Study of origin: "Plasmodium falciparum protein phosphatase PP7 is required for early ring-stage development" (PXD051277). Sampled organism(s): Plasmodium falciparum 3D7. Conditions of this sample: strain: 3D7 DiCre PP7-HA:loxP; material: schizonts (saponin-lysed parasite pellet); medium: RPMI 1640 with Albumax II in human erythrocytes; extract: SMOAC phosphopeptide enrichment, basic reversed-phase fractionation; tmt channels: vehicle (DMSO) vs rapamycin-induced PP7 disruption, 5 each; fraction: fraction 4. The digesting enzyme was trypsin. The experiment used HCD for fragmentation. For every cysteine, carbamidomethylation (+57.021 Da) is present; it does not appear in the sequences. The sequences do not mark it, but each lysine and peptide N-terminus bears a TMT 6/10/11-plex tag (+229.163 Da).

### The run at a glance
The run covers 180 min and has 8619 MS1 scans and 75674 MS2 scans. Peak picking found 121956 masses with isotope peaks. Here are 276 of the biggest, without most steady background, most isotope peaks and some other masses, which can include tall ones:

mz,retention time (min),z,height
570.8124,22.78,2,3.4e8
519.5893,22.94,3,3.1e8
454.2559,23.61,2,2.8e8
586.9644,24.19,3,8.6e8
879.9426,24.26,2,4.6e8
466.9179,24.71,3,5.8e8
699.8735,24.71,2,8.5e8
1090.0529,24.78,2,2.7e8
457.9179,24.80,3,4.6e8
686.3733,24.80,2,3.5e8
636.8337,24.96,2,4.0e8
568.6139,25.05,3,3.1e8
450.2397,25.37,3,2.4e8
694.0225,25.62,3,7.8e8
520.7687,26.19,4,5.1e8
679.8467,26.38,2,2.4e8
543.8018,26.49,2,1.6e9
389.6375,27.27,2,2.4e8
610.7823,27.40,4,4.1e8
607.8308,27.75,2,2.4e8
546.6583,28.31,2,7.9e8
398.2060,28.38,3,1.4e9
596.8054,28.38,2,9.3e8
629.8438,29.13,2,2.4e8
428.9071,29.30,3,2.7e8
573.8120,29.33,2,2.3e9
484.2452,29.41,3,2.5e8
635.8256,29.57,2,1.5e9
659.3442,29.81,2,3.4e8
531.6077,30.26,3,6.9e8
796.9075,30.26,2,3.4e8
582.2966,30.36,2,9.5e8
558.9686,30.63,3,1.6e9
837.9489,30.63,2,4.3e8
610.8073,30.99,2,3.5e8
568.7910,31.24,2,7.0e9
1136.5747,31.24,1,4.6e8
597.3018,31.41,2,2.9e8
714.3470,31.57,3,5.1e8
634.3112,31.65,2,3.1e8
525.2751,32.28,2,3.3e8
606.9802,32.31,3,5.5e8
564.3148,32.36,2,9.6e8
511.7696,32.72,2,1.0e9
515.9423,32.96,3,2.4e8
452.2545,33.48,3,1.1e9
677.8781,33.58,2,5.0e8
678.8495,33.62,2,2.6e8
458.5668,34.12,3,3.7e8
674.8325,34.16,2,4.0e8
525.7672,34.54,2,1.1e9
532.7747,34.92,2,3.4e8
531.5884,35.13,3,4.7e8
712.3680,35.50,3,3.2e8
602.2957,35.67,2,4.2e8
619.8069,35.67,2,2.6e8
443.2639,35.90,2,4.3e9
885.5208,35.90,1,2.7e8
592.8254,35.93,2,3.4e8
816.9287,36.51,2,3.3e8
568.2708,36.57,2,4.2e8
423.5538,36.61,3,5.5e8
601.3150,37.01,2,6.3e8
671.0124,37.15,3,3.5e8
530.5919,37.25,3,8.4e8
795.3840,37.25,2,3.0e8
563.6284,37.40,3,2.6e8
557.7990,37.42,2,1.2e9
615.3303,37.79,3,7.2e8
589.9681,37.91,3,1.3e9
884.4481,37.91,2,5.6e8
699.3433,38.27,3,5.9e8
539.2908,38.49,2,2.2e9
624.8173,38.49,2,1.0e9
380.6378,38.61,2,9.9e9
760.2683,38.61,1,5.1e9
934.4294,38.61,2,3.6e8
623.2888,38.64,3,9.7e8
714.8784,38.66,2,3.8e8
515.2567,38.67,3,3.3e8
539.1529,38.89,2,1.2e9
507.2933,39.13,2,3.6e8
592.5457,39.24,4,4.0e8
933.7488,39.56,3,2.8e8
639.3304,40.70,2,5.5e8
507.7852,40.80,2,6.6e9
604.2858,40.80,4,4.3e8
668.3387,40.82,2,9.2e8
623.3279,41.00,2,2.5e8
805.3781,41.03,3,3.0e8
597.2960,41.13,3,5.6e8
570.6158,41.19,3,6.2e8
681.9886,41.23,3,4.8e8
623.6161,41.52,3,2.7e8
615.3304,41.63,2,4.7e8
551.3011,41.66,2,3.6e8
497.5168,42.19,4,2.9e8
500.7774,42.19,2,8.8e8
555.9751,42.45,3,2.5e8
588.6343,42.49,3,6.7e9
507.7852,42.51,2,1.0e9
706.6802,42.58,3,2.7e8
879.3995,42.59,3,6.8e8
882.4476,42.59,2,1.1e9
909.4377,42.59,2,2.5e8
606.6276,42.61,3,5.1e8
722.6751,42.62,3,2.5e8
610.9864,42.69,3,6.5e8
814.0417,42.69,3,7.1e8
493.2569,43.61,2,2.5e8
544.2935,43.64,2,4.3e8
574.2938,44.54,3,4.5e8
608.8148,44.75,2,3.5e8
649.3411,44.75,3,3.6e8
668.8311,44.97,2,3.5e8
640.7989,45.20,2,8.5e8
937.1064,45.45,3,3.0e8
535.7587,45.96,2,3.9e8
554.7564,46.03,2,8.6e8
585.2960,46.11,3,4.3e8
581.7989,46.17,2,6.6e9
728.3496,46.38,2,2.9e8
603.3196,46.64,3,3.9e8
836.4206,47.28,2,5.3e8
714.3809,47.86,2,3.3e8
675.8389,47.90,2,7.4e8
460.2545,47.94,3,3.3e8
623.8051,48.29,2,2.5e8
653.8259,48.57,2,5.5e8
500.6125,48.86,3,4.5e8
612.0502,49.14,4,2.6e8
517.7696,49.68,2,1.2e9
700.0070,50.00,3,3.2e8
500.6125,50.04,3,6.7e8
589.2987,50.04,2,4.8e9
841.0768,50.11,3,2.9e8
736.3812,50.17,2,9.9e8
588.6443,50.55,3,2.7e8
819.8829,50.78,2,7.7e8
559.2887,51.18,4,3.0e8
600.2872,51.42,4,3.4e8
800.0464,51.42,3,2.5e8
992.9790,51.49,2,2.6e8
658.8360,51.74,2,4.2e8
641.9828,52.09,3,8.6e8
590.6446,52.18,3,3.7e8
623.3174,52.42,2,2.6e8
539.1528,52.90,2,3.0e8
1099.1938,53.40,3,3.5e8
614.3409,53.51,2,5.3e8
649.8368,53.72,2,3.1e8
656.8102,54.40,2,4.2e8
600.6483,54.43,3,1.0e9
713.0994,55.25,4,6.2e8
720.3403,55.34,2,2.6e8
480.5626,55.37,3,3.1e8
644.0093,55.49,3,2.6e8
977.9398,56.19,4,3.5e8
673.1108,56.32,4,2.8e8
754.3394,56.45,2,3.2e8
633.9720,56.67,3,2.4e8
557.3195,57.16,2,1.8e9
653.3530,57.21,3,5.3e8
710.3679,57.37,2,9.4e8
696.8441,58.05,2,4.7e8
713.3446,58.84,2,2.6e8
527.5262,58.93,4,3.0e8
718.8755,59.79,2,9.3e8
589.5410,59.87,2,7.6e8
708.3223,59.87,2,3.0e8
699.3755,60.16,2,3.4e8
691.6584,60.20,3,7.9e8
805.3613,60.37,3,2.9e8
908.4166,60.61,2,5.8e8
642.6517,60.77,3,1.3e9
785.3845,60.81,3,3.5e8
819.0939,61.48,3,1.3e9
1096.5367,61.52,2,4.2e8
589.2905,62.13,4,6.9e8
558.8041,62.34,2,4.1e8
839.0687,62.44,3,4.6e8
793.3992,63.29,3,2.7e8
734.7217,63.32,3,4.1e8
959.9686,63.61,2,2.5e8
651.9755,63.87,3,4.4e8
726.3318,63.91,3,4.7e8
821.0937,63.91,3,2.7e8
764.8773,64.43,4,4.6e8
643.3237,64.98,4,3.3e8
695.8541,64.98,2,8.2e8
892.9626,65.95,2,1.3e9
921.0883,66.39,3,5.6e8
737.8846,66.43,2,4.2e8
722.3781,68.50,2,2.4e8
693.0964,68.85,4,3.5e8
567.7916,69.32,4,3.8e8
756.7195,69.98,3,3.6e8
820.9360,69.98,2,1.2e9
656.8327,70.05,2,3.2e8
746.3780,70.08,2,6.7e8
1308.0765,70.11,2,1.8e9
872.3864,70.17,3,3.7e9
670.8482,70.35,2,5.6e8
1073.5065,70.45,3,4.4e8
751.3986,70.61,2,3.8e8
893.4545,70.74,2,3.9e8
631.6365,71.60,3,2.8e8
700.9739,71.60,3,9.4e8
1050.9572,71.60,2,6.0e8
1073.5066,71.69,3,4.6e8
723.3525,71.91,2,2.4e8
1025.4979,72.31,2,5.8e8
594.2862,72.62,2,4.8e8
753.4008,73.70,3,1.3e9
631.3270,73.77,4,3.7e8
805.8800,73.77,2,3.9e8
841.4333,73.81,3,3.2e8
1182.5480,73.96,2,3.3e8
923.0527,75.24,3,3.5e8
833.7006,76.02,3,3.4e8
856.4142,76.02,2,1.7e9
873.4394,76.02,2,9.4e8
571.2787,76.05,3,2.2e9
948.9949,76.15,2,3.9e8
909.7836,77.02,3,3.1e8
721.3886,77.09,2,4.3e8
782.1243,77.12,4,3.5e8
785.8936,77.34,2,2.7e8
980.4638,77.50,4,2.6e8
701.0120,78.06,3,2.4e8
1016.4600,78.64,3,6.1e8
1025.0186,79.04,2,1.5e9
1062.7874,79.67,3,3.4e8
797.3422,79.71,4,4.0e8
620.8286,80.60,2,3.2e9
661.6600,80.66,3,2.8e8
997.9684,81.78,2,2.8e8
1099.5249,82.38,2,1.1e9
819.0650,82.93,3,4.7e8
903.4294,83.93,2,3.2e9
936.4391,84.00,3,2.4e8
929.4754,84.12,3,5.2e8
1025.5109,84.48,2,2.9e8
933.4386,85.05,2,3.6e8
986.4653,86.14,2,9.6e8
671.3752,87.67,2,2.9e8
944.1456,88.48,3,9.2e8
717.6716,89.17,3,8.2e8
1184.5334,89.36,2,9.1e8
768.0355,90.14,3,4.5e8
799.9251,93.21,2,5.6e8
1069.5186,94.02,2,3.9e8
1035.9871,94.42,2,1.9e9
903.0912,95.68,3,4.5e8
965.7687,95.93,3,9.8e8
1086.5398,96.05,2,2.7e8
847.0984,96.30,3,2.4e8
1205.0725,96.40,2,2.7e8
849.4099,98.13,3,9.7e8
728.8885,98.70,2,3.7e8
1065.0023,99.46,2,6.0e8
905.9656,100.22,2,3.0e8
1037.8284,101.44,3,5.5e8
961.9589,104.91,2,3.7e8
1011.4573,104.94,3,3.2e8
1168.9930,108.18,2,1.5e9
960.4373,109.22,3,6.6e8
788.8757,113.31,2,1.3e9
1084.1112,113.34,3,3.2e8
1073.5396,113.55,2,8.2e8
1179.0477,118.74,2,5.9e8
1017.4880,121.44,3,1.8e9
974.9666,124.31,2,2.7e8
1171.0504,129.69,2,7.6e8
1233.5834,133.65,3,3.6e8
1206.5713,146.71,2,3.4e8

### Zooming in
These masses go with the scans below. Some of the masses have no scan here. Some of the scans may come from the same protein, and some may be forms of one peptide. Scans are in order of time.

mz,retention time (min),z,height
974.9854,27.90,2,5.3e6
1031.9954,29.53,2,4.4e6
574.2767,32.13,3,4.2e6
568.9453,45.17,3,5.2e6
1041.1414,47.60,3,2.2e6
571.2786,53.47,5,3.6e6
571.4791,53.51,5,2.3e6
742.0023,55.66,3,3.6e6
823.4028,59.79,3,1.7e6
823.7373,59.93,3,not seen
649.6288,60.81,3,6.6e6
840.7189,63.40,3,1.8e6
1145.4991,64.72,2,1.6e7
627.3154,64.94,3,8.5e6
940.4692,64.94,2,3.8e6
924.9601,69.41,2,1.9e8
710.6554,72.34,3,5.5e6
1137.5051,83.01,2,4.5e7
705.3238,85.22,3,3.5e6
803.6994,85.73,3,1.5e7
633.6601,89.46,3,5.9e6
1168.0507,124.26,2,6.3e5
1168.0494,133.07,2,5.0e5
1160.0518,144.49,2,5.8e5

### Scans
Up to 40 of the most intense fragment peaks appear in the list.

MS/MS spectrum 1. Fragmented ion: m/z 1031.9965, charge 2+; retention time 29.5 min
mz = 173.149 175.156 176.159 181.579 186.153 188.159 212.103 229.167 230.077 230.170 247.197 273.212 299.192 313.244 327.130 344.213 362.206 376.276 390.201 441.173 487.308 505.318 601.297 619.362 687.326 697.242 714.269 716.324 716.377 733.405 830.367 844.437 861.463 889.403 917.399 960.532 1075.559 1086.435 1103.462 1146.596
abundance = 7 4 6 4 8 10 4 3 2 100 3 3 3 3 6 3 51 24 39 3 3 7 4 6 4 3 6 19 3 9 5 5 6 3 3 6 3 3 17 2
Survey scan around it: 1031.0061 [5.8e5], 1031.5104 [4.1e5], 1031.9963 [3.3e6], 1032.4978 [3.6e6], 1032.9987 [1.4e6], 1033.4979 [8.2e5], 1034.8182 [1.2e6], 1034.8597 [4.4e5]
Possible peptides: {"CPNDNSADVQNNEK": "99%"}
Labelled peaks: internal PN = 212.103, internal ND = 230.077, intact tag = 230.170, internal PND = 327.130, a1 = 362.206, y1 = 376.276, b1 = 390.201, internal PNDN = 441.173, y2-H2O = 487.308, y2 = 505.318, b3 = 601.297, y3 = 619.362, b4 = 716.324, y4-NH3 = 716.377, y4 = 733.405, b5 = 830.367, y5-NH3 = 844.437, y5 = 861.463, a6 = 889.403, b6 = 917.399, y6 = 960.532, y7 = 1075.559, b8-NH3 = 1086.435, b8 = 1103.462, y8 = 1146.596

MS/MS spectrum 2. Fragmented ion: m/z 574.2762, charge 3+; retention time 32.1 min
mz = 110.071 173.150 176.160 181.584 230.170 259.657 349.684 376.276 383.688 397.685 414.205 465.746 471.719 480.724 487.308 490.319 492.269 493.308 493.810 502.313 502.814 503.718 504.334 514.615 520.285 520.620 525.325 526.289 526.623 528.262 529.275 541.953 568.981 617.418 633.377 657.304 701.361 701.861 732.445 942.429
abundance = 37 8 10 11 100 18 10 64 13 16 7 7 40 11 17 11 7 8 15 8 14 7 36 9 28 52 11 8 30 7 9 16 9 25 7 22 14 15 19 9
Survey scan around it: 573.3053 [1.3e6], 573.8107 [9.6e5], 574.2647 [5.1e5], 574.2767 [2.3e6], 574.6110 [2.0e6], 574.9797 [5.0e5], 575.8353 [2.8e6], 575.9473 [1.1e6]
Possible peptides: {"RCM[Oxidation]S[Phospho]EDIQK": "99%"}
Labelled peaks: intact tag = 230.170, y1 = 376.276, y2-NH3 = 487.308, b6-H3PO4 2+ = 503.718, y2 = 504.334, b2-NH3 = 529.275, y3 = 617.418, y4 = 732.445

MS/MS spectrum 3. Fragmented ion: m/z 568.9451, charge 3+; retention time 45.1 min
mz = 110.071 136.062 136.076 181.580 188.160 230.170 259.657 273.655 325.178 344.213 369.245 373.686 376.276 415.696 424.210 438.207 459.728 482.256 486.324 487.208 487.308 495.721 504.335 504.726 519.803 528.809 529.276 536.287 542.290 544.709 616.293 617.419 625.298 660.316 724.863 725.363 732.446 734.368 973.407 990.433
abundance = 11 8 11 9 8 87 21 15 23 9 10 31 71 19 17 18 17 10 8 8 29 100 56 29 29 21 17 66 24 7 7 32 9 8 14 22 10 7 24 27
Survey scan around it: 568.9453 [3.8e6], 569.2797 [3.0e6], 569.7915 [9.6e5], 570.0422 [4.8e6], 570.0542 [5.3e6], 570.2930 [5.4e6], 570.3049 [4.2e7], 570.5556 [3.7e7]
Against scan 2, the neutral mass is about 15.99 Da lighter. The peaks in common include scan 2's y1, y2, y3 and y4.
Possible peptides: {"RCMS[Phospho]EDIQK": "99%"}
Labelled peaks: intact tag = 230.170, b2 2+ = 273.655, b4-H3PO4 2+ = 373.686, y1 = 376.276, b5-H3PO4 2+ = 438.207, y2-H2O = 486.324, y2-NH3 = 487.308, b6-H3PO4 2+ = 495.721, y2 = 504.335, b2-NH3 = 529.276, p-H3PO4 3+ = 536.287, b6 2+ = 544.709, b8-H3PO4 2+ = 616.293, y3 = 617.419, b3-NH3 = 660.316, y4 = 732.446, b6-H3PO4 = 990.433

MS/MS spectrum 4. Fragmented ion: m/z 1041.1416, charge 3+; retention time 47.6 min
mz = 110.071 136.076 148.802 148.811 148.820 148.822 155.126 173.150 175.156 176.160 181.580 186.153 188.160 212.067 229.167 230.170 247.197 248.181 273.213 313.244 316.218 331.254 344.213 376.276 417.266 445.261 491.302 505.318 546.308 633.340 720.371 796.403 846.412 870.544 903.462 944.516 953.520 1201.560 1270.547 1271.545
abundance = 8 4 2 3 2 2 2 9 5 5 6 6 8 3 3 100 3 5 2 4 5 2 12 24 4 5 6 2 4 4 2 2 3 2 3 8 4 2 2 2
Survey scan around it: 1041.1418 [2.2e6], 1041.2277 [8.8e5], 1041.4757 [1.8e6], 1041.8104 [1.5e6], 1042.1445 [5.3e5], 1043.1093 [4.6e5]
Possible peptides: {"NTTSYENDDKNTTS[Phospho]YENDDK": "30%", "NTTSYENDDKNTTSY[Phospho]ENDDK": "20%", "NTTSYENDDKNTT[Phospho]SYENDDK": "20%", "NTTSYENDDKNT[Phospho]TSYENDDK": "15%"}
The fragments leave the site open.
Labelled peaks, assuming the first: immonium Y = 136.076, intact tag = 230.170, a1 = 316.218, b1 = 344.213, y1 = 376.276, a2 = 417.266, b2 = 445.261, y2 = 491.302, b3 = 546.308, b4 = 633.340, y4 = 720.371, b5 = 796.403

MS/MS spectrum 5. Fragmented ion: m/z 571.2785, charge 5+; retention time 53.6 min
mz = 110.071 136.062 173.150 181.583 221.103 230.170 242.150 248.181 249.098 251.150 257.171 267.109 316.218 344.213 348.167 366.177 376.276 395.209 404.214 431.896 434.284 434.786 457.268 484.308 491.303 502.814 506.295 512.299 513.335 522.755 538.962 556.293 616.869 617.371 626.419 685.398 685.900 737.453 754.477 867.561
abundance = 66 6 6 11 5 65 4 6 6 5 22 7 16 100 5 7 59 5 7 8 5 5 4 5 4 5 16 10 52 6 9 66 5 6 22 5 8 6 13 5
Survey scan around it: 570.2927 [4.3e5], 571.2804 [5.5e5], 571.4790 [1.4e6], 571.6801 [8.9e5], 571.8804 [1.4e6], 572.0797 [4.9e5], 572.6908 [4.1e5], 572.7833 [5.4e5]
Possible peptides: {"NPDIS[Phospho]NTS[Phospho]QHHVEHIQIHK": "55%", "NPDIS[Phospho]NT[Phospho]SQHHVEHIQIHK": "30%", "NPDISNT[Phospho]S[Phospho]QHHVEHIQIHK": "15%"}
The fragments leave the site open.
Labelled peaks, assuming the first: immonium H = 110.071, intact tag = 230.170, internal IQ = 242.150, internal EH-H2O = 249.098, internal HI = 251.150, y2 2+ = 257.171, internal EH = 267.109, a1 = 316.218, b1 = 344.213, internal HVE-H2O = 348.167, internal HVE = 366.177, y1 = 376.276, y5 2+ = 434.284, y5 2+ iso1 = 434.786, y9 3+ = 457.268, y6 2+ = 502.814, y2 = 513.335, b3 = 556.293, y8 2+ = 616.869, y8 2+ iso1 = 617.371, y3 = 626.419, y9 2+ = 685.398, y9 2+ iso1 = 685.900, y4-NH3 = 737.453, y4 = 754.477, y5 = 867.561

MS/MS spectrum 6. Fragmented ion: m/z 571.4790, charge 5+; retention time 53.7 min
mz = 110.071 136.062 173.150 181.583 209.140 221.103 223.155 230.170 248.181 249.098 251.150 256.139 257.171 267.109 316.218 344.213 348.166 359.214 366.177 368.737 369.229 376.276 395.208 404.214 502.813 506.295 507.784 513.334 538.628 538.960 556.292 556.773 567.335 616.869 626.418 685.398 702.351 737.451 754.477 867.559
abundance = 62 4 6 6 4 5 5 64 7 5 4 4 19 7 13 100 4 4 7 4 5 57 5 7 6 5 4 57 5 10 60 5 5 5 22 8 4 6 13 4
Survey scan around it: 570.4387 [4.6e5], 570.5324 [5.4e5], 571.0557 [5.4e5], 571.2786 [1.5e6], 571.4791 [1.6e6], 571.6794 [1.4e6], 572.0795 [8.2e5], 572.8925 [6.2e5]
Possible peptides: {"NPDIS[Phospho]NTS[Phospho]QHHVEHIQIHK selected as M+1": "50%", "NPDIS[Phospho]NT[Phospho]SQHHVEHIQIHK selected as M+1": "30%", "NPDISNT[Phospho]S[Phospho]QHHVEHIQIHK selected as M+1": "15%"}
The fragments leave the site open.
Labelled peaks, assuming the first: immonium H = 110.071, internal HI-CO = 223.155, intact tag = 230.170, internal EH-H2O = 249.098, internal HI = 251.150, y2 2+ = 257.171, internal EH = 267.109, a1 = 316.218, b1 = 344.213, internal HVE-H2O = 348.166, internal HVE = 366.177, y4-NH3 2+ = 369.229, y1 = 376.276, y6 2+ = 502.813, y2 = 513.334, b3 = 556.292, y7 2+ = 567.335, y8 2+ = 616.869, y3 = 626.418, y9 2+ = 685.398, y4-NH3 = 737.451, y4 = 754.477, y5 = 867.559

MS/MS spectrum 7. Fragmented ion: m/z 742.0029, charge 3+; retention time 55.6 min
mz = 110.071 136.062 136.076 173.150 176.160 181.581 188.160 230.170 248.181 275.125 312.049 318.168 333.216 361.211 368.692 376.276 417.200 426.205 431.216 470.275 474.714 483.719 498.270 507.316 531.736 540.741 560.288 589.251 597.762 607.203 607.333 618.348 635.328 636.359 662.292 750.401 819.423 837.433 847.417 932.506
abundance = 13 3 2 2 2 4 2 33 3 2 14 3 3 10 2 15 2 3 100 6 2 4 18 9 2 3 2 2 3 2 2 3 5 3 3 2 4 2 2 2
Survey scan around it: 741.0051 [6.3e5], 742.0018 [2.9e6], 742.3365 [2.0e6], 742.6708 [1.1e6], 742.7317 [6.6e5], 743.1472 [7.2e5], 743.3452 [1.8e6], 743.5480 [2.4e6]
Possible peptides: {"MHHTDDNNLS[Phospho]NEMK": "99%"}
Labelled peaks: immonium H = 110.071, intact tag = 230.170, internal HH = 275.125, b3 2+ = 318.168, a1 = 333.216, b1 = 361.211, b4 2+ = 368.692, y1 = 376.276, b5-H2O 2+ = 417.200, b5 2+ = 426.205, a2 = 470.275, b6-H2O 2+ = 474.714, b6 2+ = 483.719, b2 = 498.270, y2 = 507.316, b7-H2O 2+ = 531.736, b7 2+ = 540.741, b8-NH3 2+ = 589.251, b8 2+ = 597.762, a3 = 607.333, y3-H2O = 618.348, b3 = 635.328, y3 = 636.359, y4 = 750.401, y5-H3PO4 = 819.423, y6-H3PO4 = 932.506

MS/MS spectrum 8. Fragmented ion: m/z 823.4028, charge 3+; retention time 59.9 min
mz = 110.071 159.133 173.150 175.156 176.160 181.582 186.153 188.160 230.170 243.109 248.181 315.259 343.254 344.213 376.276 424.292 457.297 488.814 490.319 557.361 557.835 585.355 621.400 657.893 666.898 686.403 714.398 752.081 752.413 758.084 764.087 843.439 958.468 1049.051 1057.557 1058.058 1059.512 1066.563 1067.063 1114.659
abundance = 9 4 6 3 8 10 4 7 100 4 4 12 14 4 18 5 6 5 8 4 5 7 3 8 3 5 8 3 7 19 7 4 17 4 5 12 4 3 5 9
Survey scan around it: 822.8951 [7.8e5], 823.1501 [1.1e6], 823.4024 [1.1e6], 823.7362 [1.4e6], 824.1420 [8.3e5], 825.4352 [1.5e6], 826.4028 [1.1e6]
Possible peptides: {"INQEEDTVS[Phospho]S[Phospho]EKNK": "90%"}
Labelled peaks: intact tag = 230.170, a1 = 315.259, b1 = 343.254, y1 = 376.276, y3 2+ = 424.292, b2 = 457.297, y4 2+ = 488.814, y2 = 490.319, a3 = 557.361, b3 = 585.355, a4 = 686.403, b4 = 714.398, b5 = 843.439, b6 = 958.468, b7 = 1059.512

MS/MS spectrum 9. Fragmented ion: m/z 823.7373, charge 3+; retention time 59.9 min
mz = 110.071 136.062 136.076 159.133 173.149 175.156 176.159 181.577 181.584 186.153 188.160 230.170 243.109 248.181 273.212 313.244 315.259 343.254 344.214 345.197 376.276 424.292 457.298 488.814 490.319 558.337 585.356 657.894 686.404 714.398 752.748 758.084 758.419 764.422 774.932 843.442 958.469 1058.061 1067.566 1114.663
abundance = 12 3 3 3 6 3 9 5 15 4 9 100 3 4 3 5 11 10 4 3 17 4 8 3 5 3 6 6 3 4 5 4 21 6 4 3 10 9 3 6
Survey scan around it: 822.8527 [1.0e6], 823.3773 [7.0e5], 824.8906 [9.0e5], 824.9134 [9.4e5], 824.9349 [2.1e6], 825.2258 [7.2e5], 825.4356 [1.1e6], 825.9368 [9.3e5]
Possible peptides: {"INQEEDTVS[Phospho]S[Phospho]EKNK selected as M+1": "45%", "INQEEDT[Phospho]VSS[Phospho]EKNK selected as M+1": "30%", "INQEEDT[Phospho]VS[Phospho]SEKNK selected as M+1": "25%"}
The fragments leave the site open.
Labelled peaks, assuming the first: intact tag = 230.170, a1 = 315.259, b1 = 343.254, y1 = 376.276, y3 2+ = 424.292, b2 = 457.298, y4 2+ = 488.814, y2 = 490.319, b3 = 585.356, a4 = 686.404, b4 = 714.398, b5 = 843.442, b6 = 958.469

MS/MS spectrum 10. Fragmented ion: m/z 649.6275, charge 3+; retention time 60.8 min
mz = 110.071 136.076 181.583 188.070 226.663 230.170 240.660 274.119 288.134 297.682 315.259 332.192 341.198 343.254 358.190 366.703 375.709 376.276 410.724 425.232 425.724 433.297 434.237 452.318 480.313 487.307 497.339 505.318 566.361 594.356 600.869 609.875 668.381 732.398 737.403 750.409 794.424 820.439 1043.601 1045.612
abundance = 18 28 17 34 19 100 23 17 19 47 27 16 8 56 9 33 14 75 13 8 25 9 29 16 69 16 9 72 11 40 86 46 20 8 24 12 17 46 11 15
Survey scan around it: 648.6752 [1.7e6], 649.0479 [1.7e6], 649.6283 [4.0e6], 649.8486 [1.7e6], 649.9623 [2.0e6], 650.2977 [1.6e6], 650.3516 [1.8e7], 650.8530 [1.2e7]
Possible peptides: {"LHNSS[Phospho]YTS[Phospho]YEK": "55%", "LHNS[Phospho]SYTS[Phospho]YEK": "30%"}
The fragments leave the site open.
Labelled peaks, assuming the first: immonium H = 110.071, immonium Y = 136.076, intact tag = 230.170, b2 2+ = 240.660, b3 2+ = 297.682, a1 = 315.259, b4-H2O 2+ = 332.192, b4 2+ = 341.198, b1 = 343.254, b5-H3PO4 2+ = 375.709, y1 = 376.276, a2 = 452.318, b2 = 480.313, y2-H2O = 487.307, y2 = 505.318, a3 = 566.361, b3 = 594.356, y3 = 668.381, y4-H3PO4 = 737.403, b5-H3PO4 = 750.409

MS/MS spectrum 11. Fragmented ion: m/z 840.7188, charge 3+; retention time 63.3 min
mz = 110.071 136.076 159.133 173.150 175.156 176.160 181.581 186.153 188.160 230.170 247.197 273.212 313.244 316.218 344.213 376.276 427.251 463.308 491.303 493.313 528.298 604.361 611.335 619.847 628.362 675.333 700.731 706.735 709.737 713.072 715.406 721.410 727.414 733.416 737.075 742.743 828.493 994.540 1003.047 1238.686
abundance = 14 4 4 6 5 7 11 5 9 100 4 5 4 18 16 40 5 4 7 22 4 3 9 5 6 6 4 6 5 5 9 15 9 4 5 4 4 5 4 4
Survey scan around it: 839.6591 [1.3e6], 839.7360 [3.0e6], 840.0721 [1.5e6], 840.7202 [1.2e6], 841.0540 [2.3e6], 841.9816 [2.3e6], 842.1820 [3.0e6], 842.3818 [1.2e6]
Possible peptides: {"NM[Oxidation]T[Phospho]TLS[Phospho]IS[Phospho]SDKHDK": "15%", "NM[Oxidation]T[Phospho]TLS[Phospho]ISS[Phospho]DKHDK": "15%", "NM[Oxidation]TT[Phospho]LS[Phospho]IS[Phospho]SDKHDK": "10%", "NM[Oxidation]TT[Phospho]LS[Phospho]ISS[Phospho]DKHDK": "10%"}
The fragments leave the site open.
Labelled peaks, assuming the first: immonium H = 110.071, intact tag = 230.170, a1 = 316.218, b1 = 344.213, y1 = 376.276, b2-CH4SO = 427.251, y2 = 491.303, y4 2+ = 493.313, y3-NH3 = 611.335, y3 = 628.362, b4-H3PO4 = 675.333

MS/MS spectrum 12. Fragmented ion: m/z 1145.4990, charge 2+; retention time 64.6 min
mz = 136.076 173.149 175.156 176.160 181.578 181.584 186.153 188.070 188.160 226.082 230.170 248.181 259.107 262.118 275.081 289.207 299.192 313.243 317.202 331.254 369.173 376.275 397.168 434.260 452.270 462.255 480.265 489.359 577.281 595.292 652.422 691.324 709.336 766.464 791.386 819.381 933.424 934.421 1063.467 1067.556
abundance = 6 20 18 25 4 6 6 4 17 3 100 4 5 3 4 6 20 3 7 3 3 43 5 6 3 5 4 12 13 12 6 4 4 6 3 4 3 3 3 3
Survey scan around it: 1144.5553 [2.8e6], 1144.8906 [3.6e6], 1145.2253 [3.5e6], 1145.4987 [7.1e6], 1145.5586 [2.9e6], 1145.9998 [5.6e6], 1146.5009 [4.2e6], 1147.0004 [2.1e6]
Possible peptides: {"S[Phospho]YDNQNEGM[Oxidation]CNYIK": "99%"}
Labelled peaks: immonium Y = 136.076, intact tag = 230.170, a1 = 369.173, y1 = 376.275, b1 = 397.168, b2-H3PO4 = 462.255, y2 = 489.359, b3-H3PO4 = 577.281, y3 = 652.422, b4-H3PO4 = 691.324, y4 = 766.464, b5-H3PO4 = 819.381, b6-H3PO4 = 933.424, b6-H3PO4 iso1 = 934.421

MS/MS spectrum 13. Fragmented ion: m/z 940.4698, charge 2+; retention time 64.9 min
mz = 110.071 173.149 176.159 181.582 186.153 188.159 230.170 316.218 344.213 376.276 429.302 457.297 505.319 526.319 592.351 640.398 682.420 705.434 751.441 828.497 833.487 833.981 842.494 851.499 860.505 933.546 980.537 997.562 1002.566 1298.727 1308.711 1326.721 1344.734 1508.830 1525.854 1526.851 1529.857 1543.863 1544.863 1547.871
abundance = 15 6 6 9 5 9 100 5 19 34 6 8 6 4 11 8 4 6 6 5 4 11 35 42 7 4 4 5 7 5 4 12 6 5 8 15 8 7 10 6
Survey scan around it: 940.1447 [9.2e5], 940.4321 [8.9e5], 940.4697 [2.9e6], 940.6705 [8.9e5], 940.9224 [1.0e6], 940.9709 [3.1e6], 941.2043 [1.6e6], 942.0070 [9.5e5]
Possible peptides: {"NLS[Phospho]RS[Phospho]VEISEK": "99%"}
Labelled peaks: intact tag = 230.170, a1 = 316.218, b1 = 344.213, y1 = 376.276, a2 = 429.302, b2 = 457.297, y2 = 505.319, b3-H3PO4 = 526.319, y3 = 592.351, b4-H3PO4 = 682.420, y4 = 705.434, y6 = 933.546, y7-H3PO4 = 1002.566

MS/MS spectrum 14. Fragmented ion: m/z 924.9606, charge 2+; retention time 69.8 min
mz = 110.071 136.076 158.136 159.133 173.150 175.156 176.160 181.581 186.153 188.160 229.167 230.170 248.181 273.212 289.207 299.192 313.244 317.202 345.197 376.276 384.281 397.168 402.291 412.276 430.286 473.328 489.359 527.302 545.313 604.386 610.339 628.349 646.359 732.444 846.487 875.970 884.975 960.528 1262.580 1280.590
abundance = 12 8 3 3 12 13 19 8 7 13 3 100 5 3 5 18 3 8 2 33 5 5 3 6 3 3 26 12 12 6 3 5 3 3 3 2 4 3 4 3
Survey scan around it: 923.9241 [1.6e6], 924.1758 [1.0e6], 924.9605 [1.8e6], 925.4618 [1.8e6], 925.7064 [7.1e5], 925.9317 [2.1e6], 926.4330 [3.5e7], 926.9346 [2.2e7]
Possible peptides: {"SIDT[Phospho]YNNQDIK": "75%", "SIDTY[Phospho]NNQDIK": "15%", "S[Phospho]IDTYNNQDIK": "10%"}
The fragments leave the site open.
Labelled peaks, assuming the first: immonium Y = 136.076, intact tag = 230.170, a1 = 289.207, b1 = 317.202, y1 = 376.276, a2 = 402.291, b2-H2O = 412.276, b2 = 430.286, y2 = 489.359, b3-H2O = 527.302, b3 = 545.313, y3 = 604.386, b4-H3PO4 = 628.349, y4 = 732.444, y5 = 846.487, p-H3PO4 2+ = 875.970, y6 = 960.528, b9-H3PO4 = 1262.580

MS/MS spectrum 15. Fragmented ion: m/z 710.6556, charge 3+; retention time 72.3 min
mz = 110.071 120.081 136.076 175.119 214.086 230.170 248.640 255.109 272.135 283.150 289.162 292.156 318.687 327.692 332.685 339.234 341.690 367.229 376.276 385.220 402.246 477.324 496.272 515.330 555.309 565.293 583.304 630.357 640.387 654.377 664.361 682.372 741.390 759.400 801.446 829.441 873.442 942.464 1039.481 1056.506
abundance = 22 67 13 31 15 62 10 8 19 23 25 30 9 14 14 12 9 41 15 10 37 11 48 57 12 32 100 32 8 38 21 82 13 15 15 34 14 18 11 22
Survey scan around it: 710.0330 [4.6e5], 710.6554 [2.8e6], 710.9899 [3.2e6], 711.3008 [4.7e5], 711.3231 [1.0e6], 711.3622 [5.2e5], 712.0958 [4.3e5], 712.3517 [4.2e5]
Possible peptides: {"HESVFM[Oxidation]NS[Phospho]NEDILNR": "99%"}
Labelled peaks: immonium H = 110.071, immonium F = 120.081, y1 = 175.119, intact tag = 230.170, b2 2+ = 248.640, y2-NH3 = 272.135, b3-H2O 2+ = 283.150, y2 = 289.162, b3 2+ = 292.156, b4-H2O 2+ = 332.685, a1 = 339.234, b4 2+ = 341.690, b1 = 367.229, y3-NH3 = 385.220, y3 = 402.246, b2 = 496.272, y4 = 515.330, a3 = 555.309, b3-H2O = 565.293, b3 = 583.304, y5 = 630.357, a4 = 654.377, b4-H2O = 664.361, b4 = 682.372, y6-H2O = 741.390, y6 = 759.400, a5 = 801.446, b5 = 829.441, y7 = 873.442, y8-H3PO4 = 942.464, y9-H3PO4 = 1056.506

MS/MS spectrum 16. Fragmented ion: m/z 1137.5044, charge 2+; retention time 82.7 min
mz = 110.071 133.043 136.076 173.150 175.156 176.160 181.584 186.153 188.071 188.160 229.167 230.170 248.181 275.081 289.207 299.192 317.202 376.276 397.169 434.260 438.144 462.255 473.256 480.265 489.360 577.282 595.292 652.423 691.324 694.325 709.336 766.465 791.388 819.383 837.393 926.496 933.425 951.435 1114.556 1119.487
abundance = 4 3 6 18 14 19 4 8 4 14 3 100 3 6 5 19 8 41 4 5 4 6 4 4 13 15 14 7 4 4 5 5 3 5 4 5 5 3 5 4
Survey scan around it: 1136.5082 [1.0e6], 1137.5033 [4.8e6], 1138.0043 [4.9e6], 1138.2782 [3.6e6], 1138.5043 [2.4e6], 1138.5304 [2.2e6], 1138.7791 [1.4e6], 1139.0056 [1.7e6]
Relative to scan 12, this peptide measures about 15.99 Da lighter. The peaks in common include scan 12's b1, y1, y2, y3 and y4.
Possible peptides: {"S[Phospho]YDNQNEGMCNYIK": "99%"}
Labelled peaks: immonium C(cam) = 133.043, immonium Y = 136.076, intact tag = 230.170, y1 = 376.276, b1 = 397.169, internal CNY = 438.144, b2-H3PO4 = 462.255, y2 = 489.360, b3-H3PO4 = 577.282, y3 = 652.423, b4-H3PO4 = 691.324, y4 = 766.465, b5-H3PO4 = 819.383, y5 = 926.496, b6-H3PO4 = 933.425, y7 = 1114.556, b8-H3PO4 = 1119.487

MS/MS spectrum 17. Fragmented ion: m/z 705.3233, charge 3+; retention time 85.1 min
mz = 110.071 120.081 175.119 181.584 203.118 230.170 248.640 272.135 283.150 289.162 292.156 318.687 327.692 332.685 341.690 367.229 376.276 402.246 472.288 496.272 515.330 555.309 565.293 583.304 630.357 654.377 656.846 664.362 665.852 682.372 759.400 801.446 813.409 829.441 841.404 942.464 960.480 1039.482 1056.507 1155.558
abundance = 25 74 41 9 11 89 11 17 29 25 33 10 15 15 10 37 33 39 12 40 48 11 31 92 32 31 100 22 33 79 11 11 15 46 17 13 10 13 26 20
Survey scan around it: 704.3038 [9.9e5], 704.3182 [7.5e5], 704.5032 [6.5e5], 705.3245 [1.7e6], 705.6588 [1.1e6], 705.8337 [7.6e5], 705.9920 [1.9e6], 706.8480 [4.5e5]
Compared with scan 15, the neutral mass is about 16.00 Da lighter. Shared peaks include scan 15's b4 2+, b5, y1, y2, y3, y4, y5 and y6.
Possible peptides: {"HESVFMNS[Phospho]NEDILNR": "99%"}
Labelled peaks: immonium H = 110.071, immonium F = 120.081, y1 = 175.119, intact tag = 230.170, b2 2+ = 248.640, y2-NH3 = 272.135, b3-H2O 2+ = 283.150, y2 = 289.162, b3 2+ = 292.156, b4-H2O 2+ = 332.685, b4 2+ = 341.690, b1 = 367.229, y3 = 402.246, b2 = 496.272, y4 = 515.330, a3 = 555.309, b3-H2O = 565.293, b3 = 583.304, y5 = 630.357, a4 = 654.377, b4-H2O = 664.362, b4 = 682.372, y6 = 759.400, a5 = 801.446, b5 = 829.441, b6-H2O = 942.464, b6 = 960.480, b7-H2O = 1056.507

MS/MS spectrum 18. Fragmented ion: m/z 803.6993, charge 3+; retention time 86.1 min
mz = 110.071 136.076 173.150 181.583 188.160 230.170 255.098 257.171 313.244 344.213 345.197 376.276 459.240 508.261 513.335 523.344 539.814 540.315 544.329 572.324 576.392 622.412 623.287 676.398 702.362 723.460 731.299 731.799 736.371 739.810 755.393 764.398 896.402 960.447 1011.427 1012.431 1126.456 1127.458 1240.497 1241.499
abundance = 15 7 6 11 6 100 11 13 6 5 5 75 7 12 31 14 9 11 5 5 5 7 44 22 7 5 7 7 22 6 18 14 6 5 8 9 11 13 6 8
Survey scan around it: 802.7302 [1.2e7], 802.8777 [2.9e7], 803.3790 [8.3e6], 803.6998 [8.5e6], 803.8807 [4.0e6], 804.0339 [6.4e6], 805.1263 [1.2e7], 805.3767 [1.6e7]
Possible peptides: {"YDDICDDNVS[Phospho]NIYHK": "98%"}
Labelled peaks: immonium H = 110.071, immonium Y = 136.076, intact tag = 230.170, y2 2+ = 257.171, y1 = 376.276, b2 = 508.261, y2 = 513.335, b3 = 623.287, y3 = 676.398, b4 = 736.371, b5 = 896.402, b6 = 1011.427, b6 iso1 = 1012.431, b7 = 1126.456, b7 iso1 = 1127.458, b8 = 1240.497, b8 iso1 = 1241.499

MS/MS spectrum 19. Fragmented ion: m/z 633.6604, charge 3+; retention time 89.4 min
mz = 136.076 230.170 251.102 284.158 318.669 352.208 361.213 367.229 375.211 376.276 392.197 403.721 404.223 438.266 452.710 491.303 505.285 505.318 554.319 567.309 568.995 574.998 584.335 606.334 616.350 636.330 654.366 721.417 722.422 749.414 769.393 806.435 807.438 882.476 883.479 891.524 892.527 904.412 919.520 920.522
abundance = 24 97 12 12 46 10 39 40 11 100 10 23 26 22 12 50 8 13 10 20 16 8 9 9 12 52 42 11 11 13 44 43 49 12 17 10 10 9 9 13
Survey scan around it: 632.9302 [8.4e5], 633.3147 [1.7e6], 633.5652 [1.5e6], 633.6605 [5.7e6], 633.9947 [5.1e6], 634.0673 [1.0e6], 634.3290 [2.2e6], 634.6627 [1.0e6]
Possible peptides: {"HAES[Phospho]IGLLDYDK": "99%"}
Labelled peaks: immonium Y = 136.076, intact tag = 230.170, b3 2+ = 284.158, b4-H3PO4 2+ = 318.669, b1 = 367.229, b5-H3PO4 2+ = 375.211, y1 = 376.276, b6-H3PO4 2+ = 403.721, b2 = 438.266, b6 2+ = 452.710, y2 = 491.303, b3 = 567.309, b4-H3PO4 = 636.330, y3 = 654.366, b5-H3PO4 = 749.414, y4 = 769.393, b6-H3PO4 = 806.435, y5 = 882.476, b6 = 904.412, b7-H3PO4 = 919.520

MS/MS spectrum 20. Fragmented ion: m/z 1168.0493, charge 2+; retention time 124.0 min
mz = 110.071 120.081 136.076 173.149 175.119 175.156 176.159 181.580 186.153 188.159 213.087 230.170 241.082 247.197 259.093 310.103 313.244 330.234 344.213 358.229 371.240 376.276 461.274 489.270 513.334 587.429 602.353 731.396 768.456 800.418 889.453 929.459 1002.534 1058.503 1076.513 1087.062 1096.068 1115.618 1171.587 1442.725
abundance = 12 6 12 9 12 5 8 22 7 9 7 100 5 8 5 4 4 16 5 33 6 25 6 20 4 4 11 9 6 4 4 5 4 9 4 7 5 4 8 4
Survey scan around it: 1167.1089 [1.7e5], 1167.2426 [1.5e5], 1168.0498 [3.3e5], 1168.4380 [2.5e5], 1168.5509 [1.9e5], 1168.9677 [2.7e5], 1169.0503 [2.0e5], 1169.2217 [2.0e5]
Possible peptides: {"QMLES[Phospho]EELIFQNEM[Oxidation]LR": "99%"}
Labelled peaks: immonium F = 120.081, y1 = 175.119, intact tag = 230.170, a1 = 330.234, b1 = 358.229, y3-CH4SO = 371.240, a2 = 461.274, b2 = 489.270, b3 = 602.353, b4 = 731.396, b5-H3PO4 = 800.418, y7-CH4SO = 889.453, b6-H3PO4 = 929.459, y8-CH4SO = 1002.534, b7-H3PO4 = 1058.503, y9-CH4SO = 1115.618, b8-H3PO4 = 1171.587

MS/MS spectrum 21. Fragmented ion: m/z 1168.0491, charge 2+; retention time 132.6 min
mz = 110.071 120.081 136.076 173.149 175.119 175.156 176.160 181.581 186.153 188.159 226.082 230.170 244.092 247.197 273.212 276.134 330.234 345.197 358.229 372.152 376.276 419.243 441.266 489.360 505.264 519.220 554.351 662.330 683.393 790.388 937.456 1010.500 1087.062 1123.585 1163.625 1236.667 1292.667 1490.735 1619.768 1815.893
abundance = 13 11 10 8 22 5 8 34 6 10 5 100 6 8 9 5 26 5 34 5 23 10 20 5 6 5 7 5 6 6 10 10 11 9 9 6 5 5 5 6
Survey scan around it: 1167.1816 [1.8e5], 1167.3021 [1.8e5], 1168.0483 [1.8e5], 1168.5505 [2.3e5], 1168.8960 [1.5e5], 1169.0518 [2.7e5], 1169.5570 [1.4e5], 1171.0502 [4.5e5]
Possible peptides: {"QM[Oxidation]LES[Phospho]EELIFQNEMLR": "99%"}
Labelled peaks: immonium F = 120.081, y1 = 175.119, intact tag = 230.170, a1 = 330.234, b1 = 358.229, internal QNE = 372.152, y3 = 419.243, b2-CH4SO = 441.266, b2 = 505.264, internal FQNE = 519.220, b3-CH4SO = 554.351, y5 = 662.330, b4-CH4SO = 683.393, y6 = 790.388, y7 = 937.456, y9 = 1163.625, y10 = 1292.667, y12-H3PO4 = 1490.735, y13-H3PO4 = 1619.768

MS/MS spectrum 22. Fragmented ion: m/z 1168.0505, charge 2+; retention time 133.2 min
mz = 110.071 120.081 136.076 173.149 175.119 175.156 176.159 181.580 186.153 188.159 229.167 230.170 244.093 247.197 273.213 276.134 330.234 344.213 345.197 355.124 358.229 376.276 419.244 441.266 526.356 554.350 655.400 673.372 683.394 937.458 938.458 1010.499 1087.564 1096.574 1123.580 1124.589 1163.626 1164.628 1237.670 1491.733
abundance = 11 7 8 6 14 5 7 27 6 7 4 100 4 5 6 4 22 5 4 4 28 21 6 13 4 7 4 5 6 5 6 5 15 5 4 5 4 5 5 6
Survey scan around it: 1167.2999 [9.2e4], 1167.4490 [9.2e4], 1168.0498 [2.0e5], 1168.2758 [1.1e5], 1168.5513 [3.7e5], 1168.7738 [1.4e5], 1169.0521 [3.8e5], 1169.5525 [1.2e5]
The same precursor as scan 21. The peaks in common include scan 21's b1, y1, y3, y7 and y9.
Possible peptides: {"QM[Oxidation]LES[Phospho]EELIFQNEMLR": "90%"}
Labelled peaks: immonium F = 120.081, y1 = 175.119, intact tag = 230.170, a1 = 330.234, b1 = 358.229, y3 = 419.244, b2-CH4SO = 441.266, b3-CH4SO = 554.350, b4-CH4SO = 683.394, y7 = 937.458, y9 = 1163.626, y9 iso1 = 1164.628

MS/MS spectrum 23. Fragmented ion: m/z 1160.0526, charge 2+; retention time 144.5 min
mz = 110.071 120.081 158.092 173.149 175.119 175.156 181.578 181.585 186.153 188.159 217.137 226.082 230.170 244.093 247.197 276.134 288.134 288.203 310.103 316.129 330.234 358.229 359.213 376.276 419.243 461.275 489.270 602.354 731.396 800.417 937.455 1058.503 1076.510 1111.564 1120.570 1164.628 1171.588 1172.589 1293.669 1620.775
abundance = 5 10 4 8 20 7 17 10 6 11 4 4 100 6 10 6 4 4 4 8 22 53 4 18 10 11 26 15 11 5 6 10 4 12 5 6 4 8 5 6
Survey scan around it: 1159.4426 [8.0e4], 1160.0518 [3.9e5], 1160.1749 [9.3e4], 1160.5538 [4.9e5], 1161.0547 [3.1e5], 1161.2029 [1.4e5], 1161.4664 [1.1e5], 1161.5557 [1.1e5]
Against scan 21, the neutral mass is about 15.99 Da lighter. The peaks in common include that scan's b1, y1, y3 and y7. Shifted by that mass: that scan's b2 to 489.270.
Possible peptides: {"QMLES[Phospho]EELIFQNEMLR": "99%"}
Labelled peaks: immonium F = 120.081, y1-NH3 = 158.092, y1 = 175.119, internal NE-H2O = 226.082, intact tag = 230.170, internal NE = 244.093, internal FQ = 276.134, y2 = 288.203, a1 = 330.234, b1 = 358.229, y3 = 419.243, a2 = 461.275, b2 = 489.270, b3 = 602.354, b4 = 731.396, b5-H3PO4 = 800.417, y7 = 937.455, b7-H3PO4 = 1058.503, b8-H3PO4 = 1171.588

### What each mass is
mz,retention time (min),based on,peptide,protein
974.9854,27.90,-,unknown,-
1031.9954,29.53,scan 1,CPNDNSADVQNNEK,Uncharacterized protein (O77326)
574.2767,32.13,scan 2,RCM[Oxidation]S[Phospho]EDIQK,Uncharacterized protein (C0H4P2)
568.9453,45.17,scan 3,RCMS[Phospho]EDIQK,Uncharacterized protein (C0H4P2)
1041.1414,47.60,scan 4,NTTSYENDDKNTTS[Phospho]YENDDK (site uncertain),Uncharacterized protein (C0H4P2)
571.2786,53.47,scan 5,NPDIS[Phospho]NTS[Phospho]QHHVEHIQIHK (site uncertain),YVH1
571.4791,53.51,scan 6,NPDIS[Phospho]NTS[Phospho]QHHVEHIQIHK selected as M+1 (site uncertain),YVH1
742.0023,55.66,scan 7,MHHTDDNNLS[Phospho]NEMK,Uncharacterized protein (C0H4P2)
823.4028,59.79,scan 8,INQEEDTVS[Phospho]S[Phospho]EKNK,YVH1
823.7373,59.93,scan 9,INQEEDTVS[Phospho]S[Phospho]EKNK selected as M+1 (site uncertain),YVH1
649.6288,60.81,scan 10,LHNSS[Phospho]YTS[Phospho]YEK (site uncertain),Uncharacterized protein (O77326)
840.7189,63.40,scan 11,NM[Oxidation]T[Phospho]TLS[Phospho]IS[Phospho]SDKHDK (only a guess),"Uncharacterized protein (C0H4P2), if the peptide is right"
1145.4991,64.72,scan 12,S[Phospho]YDNQNEGM[Oxidation]CNYIK,Uncharacterized protein (C0H4P2)
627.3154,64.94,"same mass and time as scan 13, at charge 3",NLS[Phospho]RS[Phospho]VEISEK,YVH1
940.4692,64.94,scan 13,NLS[Phospho]RS[Phospho]VEISEK,YVH1
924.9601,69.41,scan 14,SIDT[Phospho]YNNQDIK (site uncertain),Uncharacterized protein (O77326)
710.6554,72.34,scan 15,HESVFM[Oxidation]NS[Phospho]NEDILNR,Uncharacterized protein (C0H4P2)
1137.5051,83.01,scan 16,S[Phospho]YDNQNEGMCNYIK,Uncharacterized protein (C0H4P2)
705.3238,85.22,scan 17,HESVFMNS[Phospho]NEDILNR,Uncharacterized protein (C0H4P2)
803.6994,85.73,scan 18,YDDICDDNVS[Phospho]NIYHK,Uncharacterized protein (C0H4P2)
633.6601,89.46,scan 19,HAES[Phospho]IGLLDYDK,Uncharacterized protein (C0H4P2)
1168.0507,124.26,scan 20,QMLES[Phospho]EELIFQNEM[Oxidation]LR,Uncharacterized protein (O77326)
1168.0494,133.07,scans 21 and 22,QM[Oxidation]LES[Phospho]EELIFQNEMLR,Uncharacterized protein (O77326)
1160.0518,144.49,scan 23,QMLES[Phospho]EELIFQNEMLR,Uncharacterized protein (O77326)

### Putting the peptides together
- Scans 1, 10, 14, 20, 21, 22 and 23: 4 peptides of Uncharacterized protein (PF3D7_0308700, O77326). These scans cover residues 102-117, 189-202, 320-330 and 355-365 of its 492 residues.
- Scans 2, 3, 4, 7, 12, 15, 16, 17, 18 and 19: 7 peptides of Uncharacterized protein (PF3D7_0724700, C0H4P2). These scans cover residues 191-210, 641-654, 1263-1274, 1459-1467, 1816-1830, 1844-1857 and 2017-2031 of its 3489 residues. Scan 11 may belong here too.
- Scans 5, 6, 8, 9 and 13: 3 peptides of Dual specificity protein phosphatase YVH1 (YVH1, O77334). These scans cover residues 214-232, 254-264 and 286-299 of its 575 residues.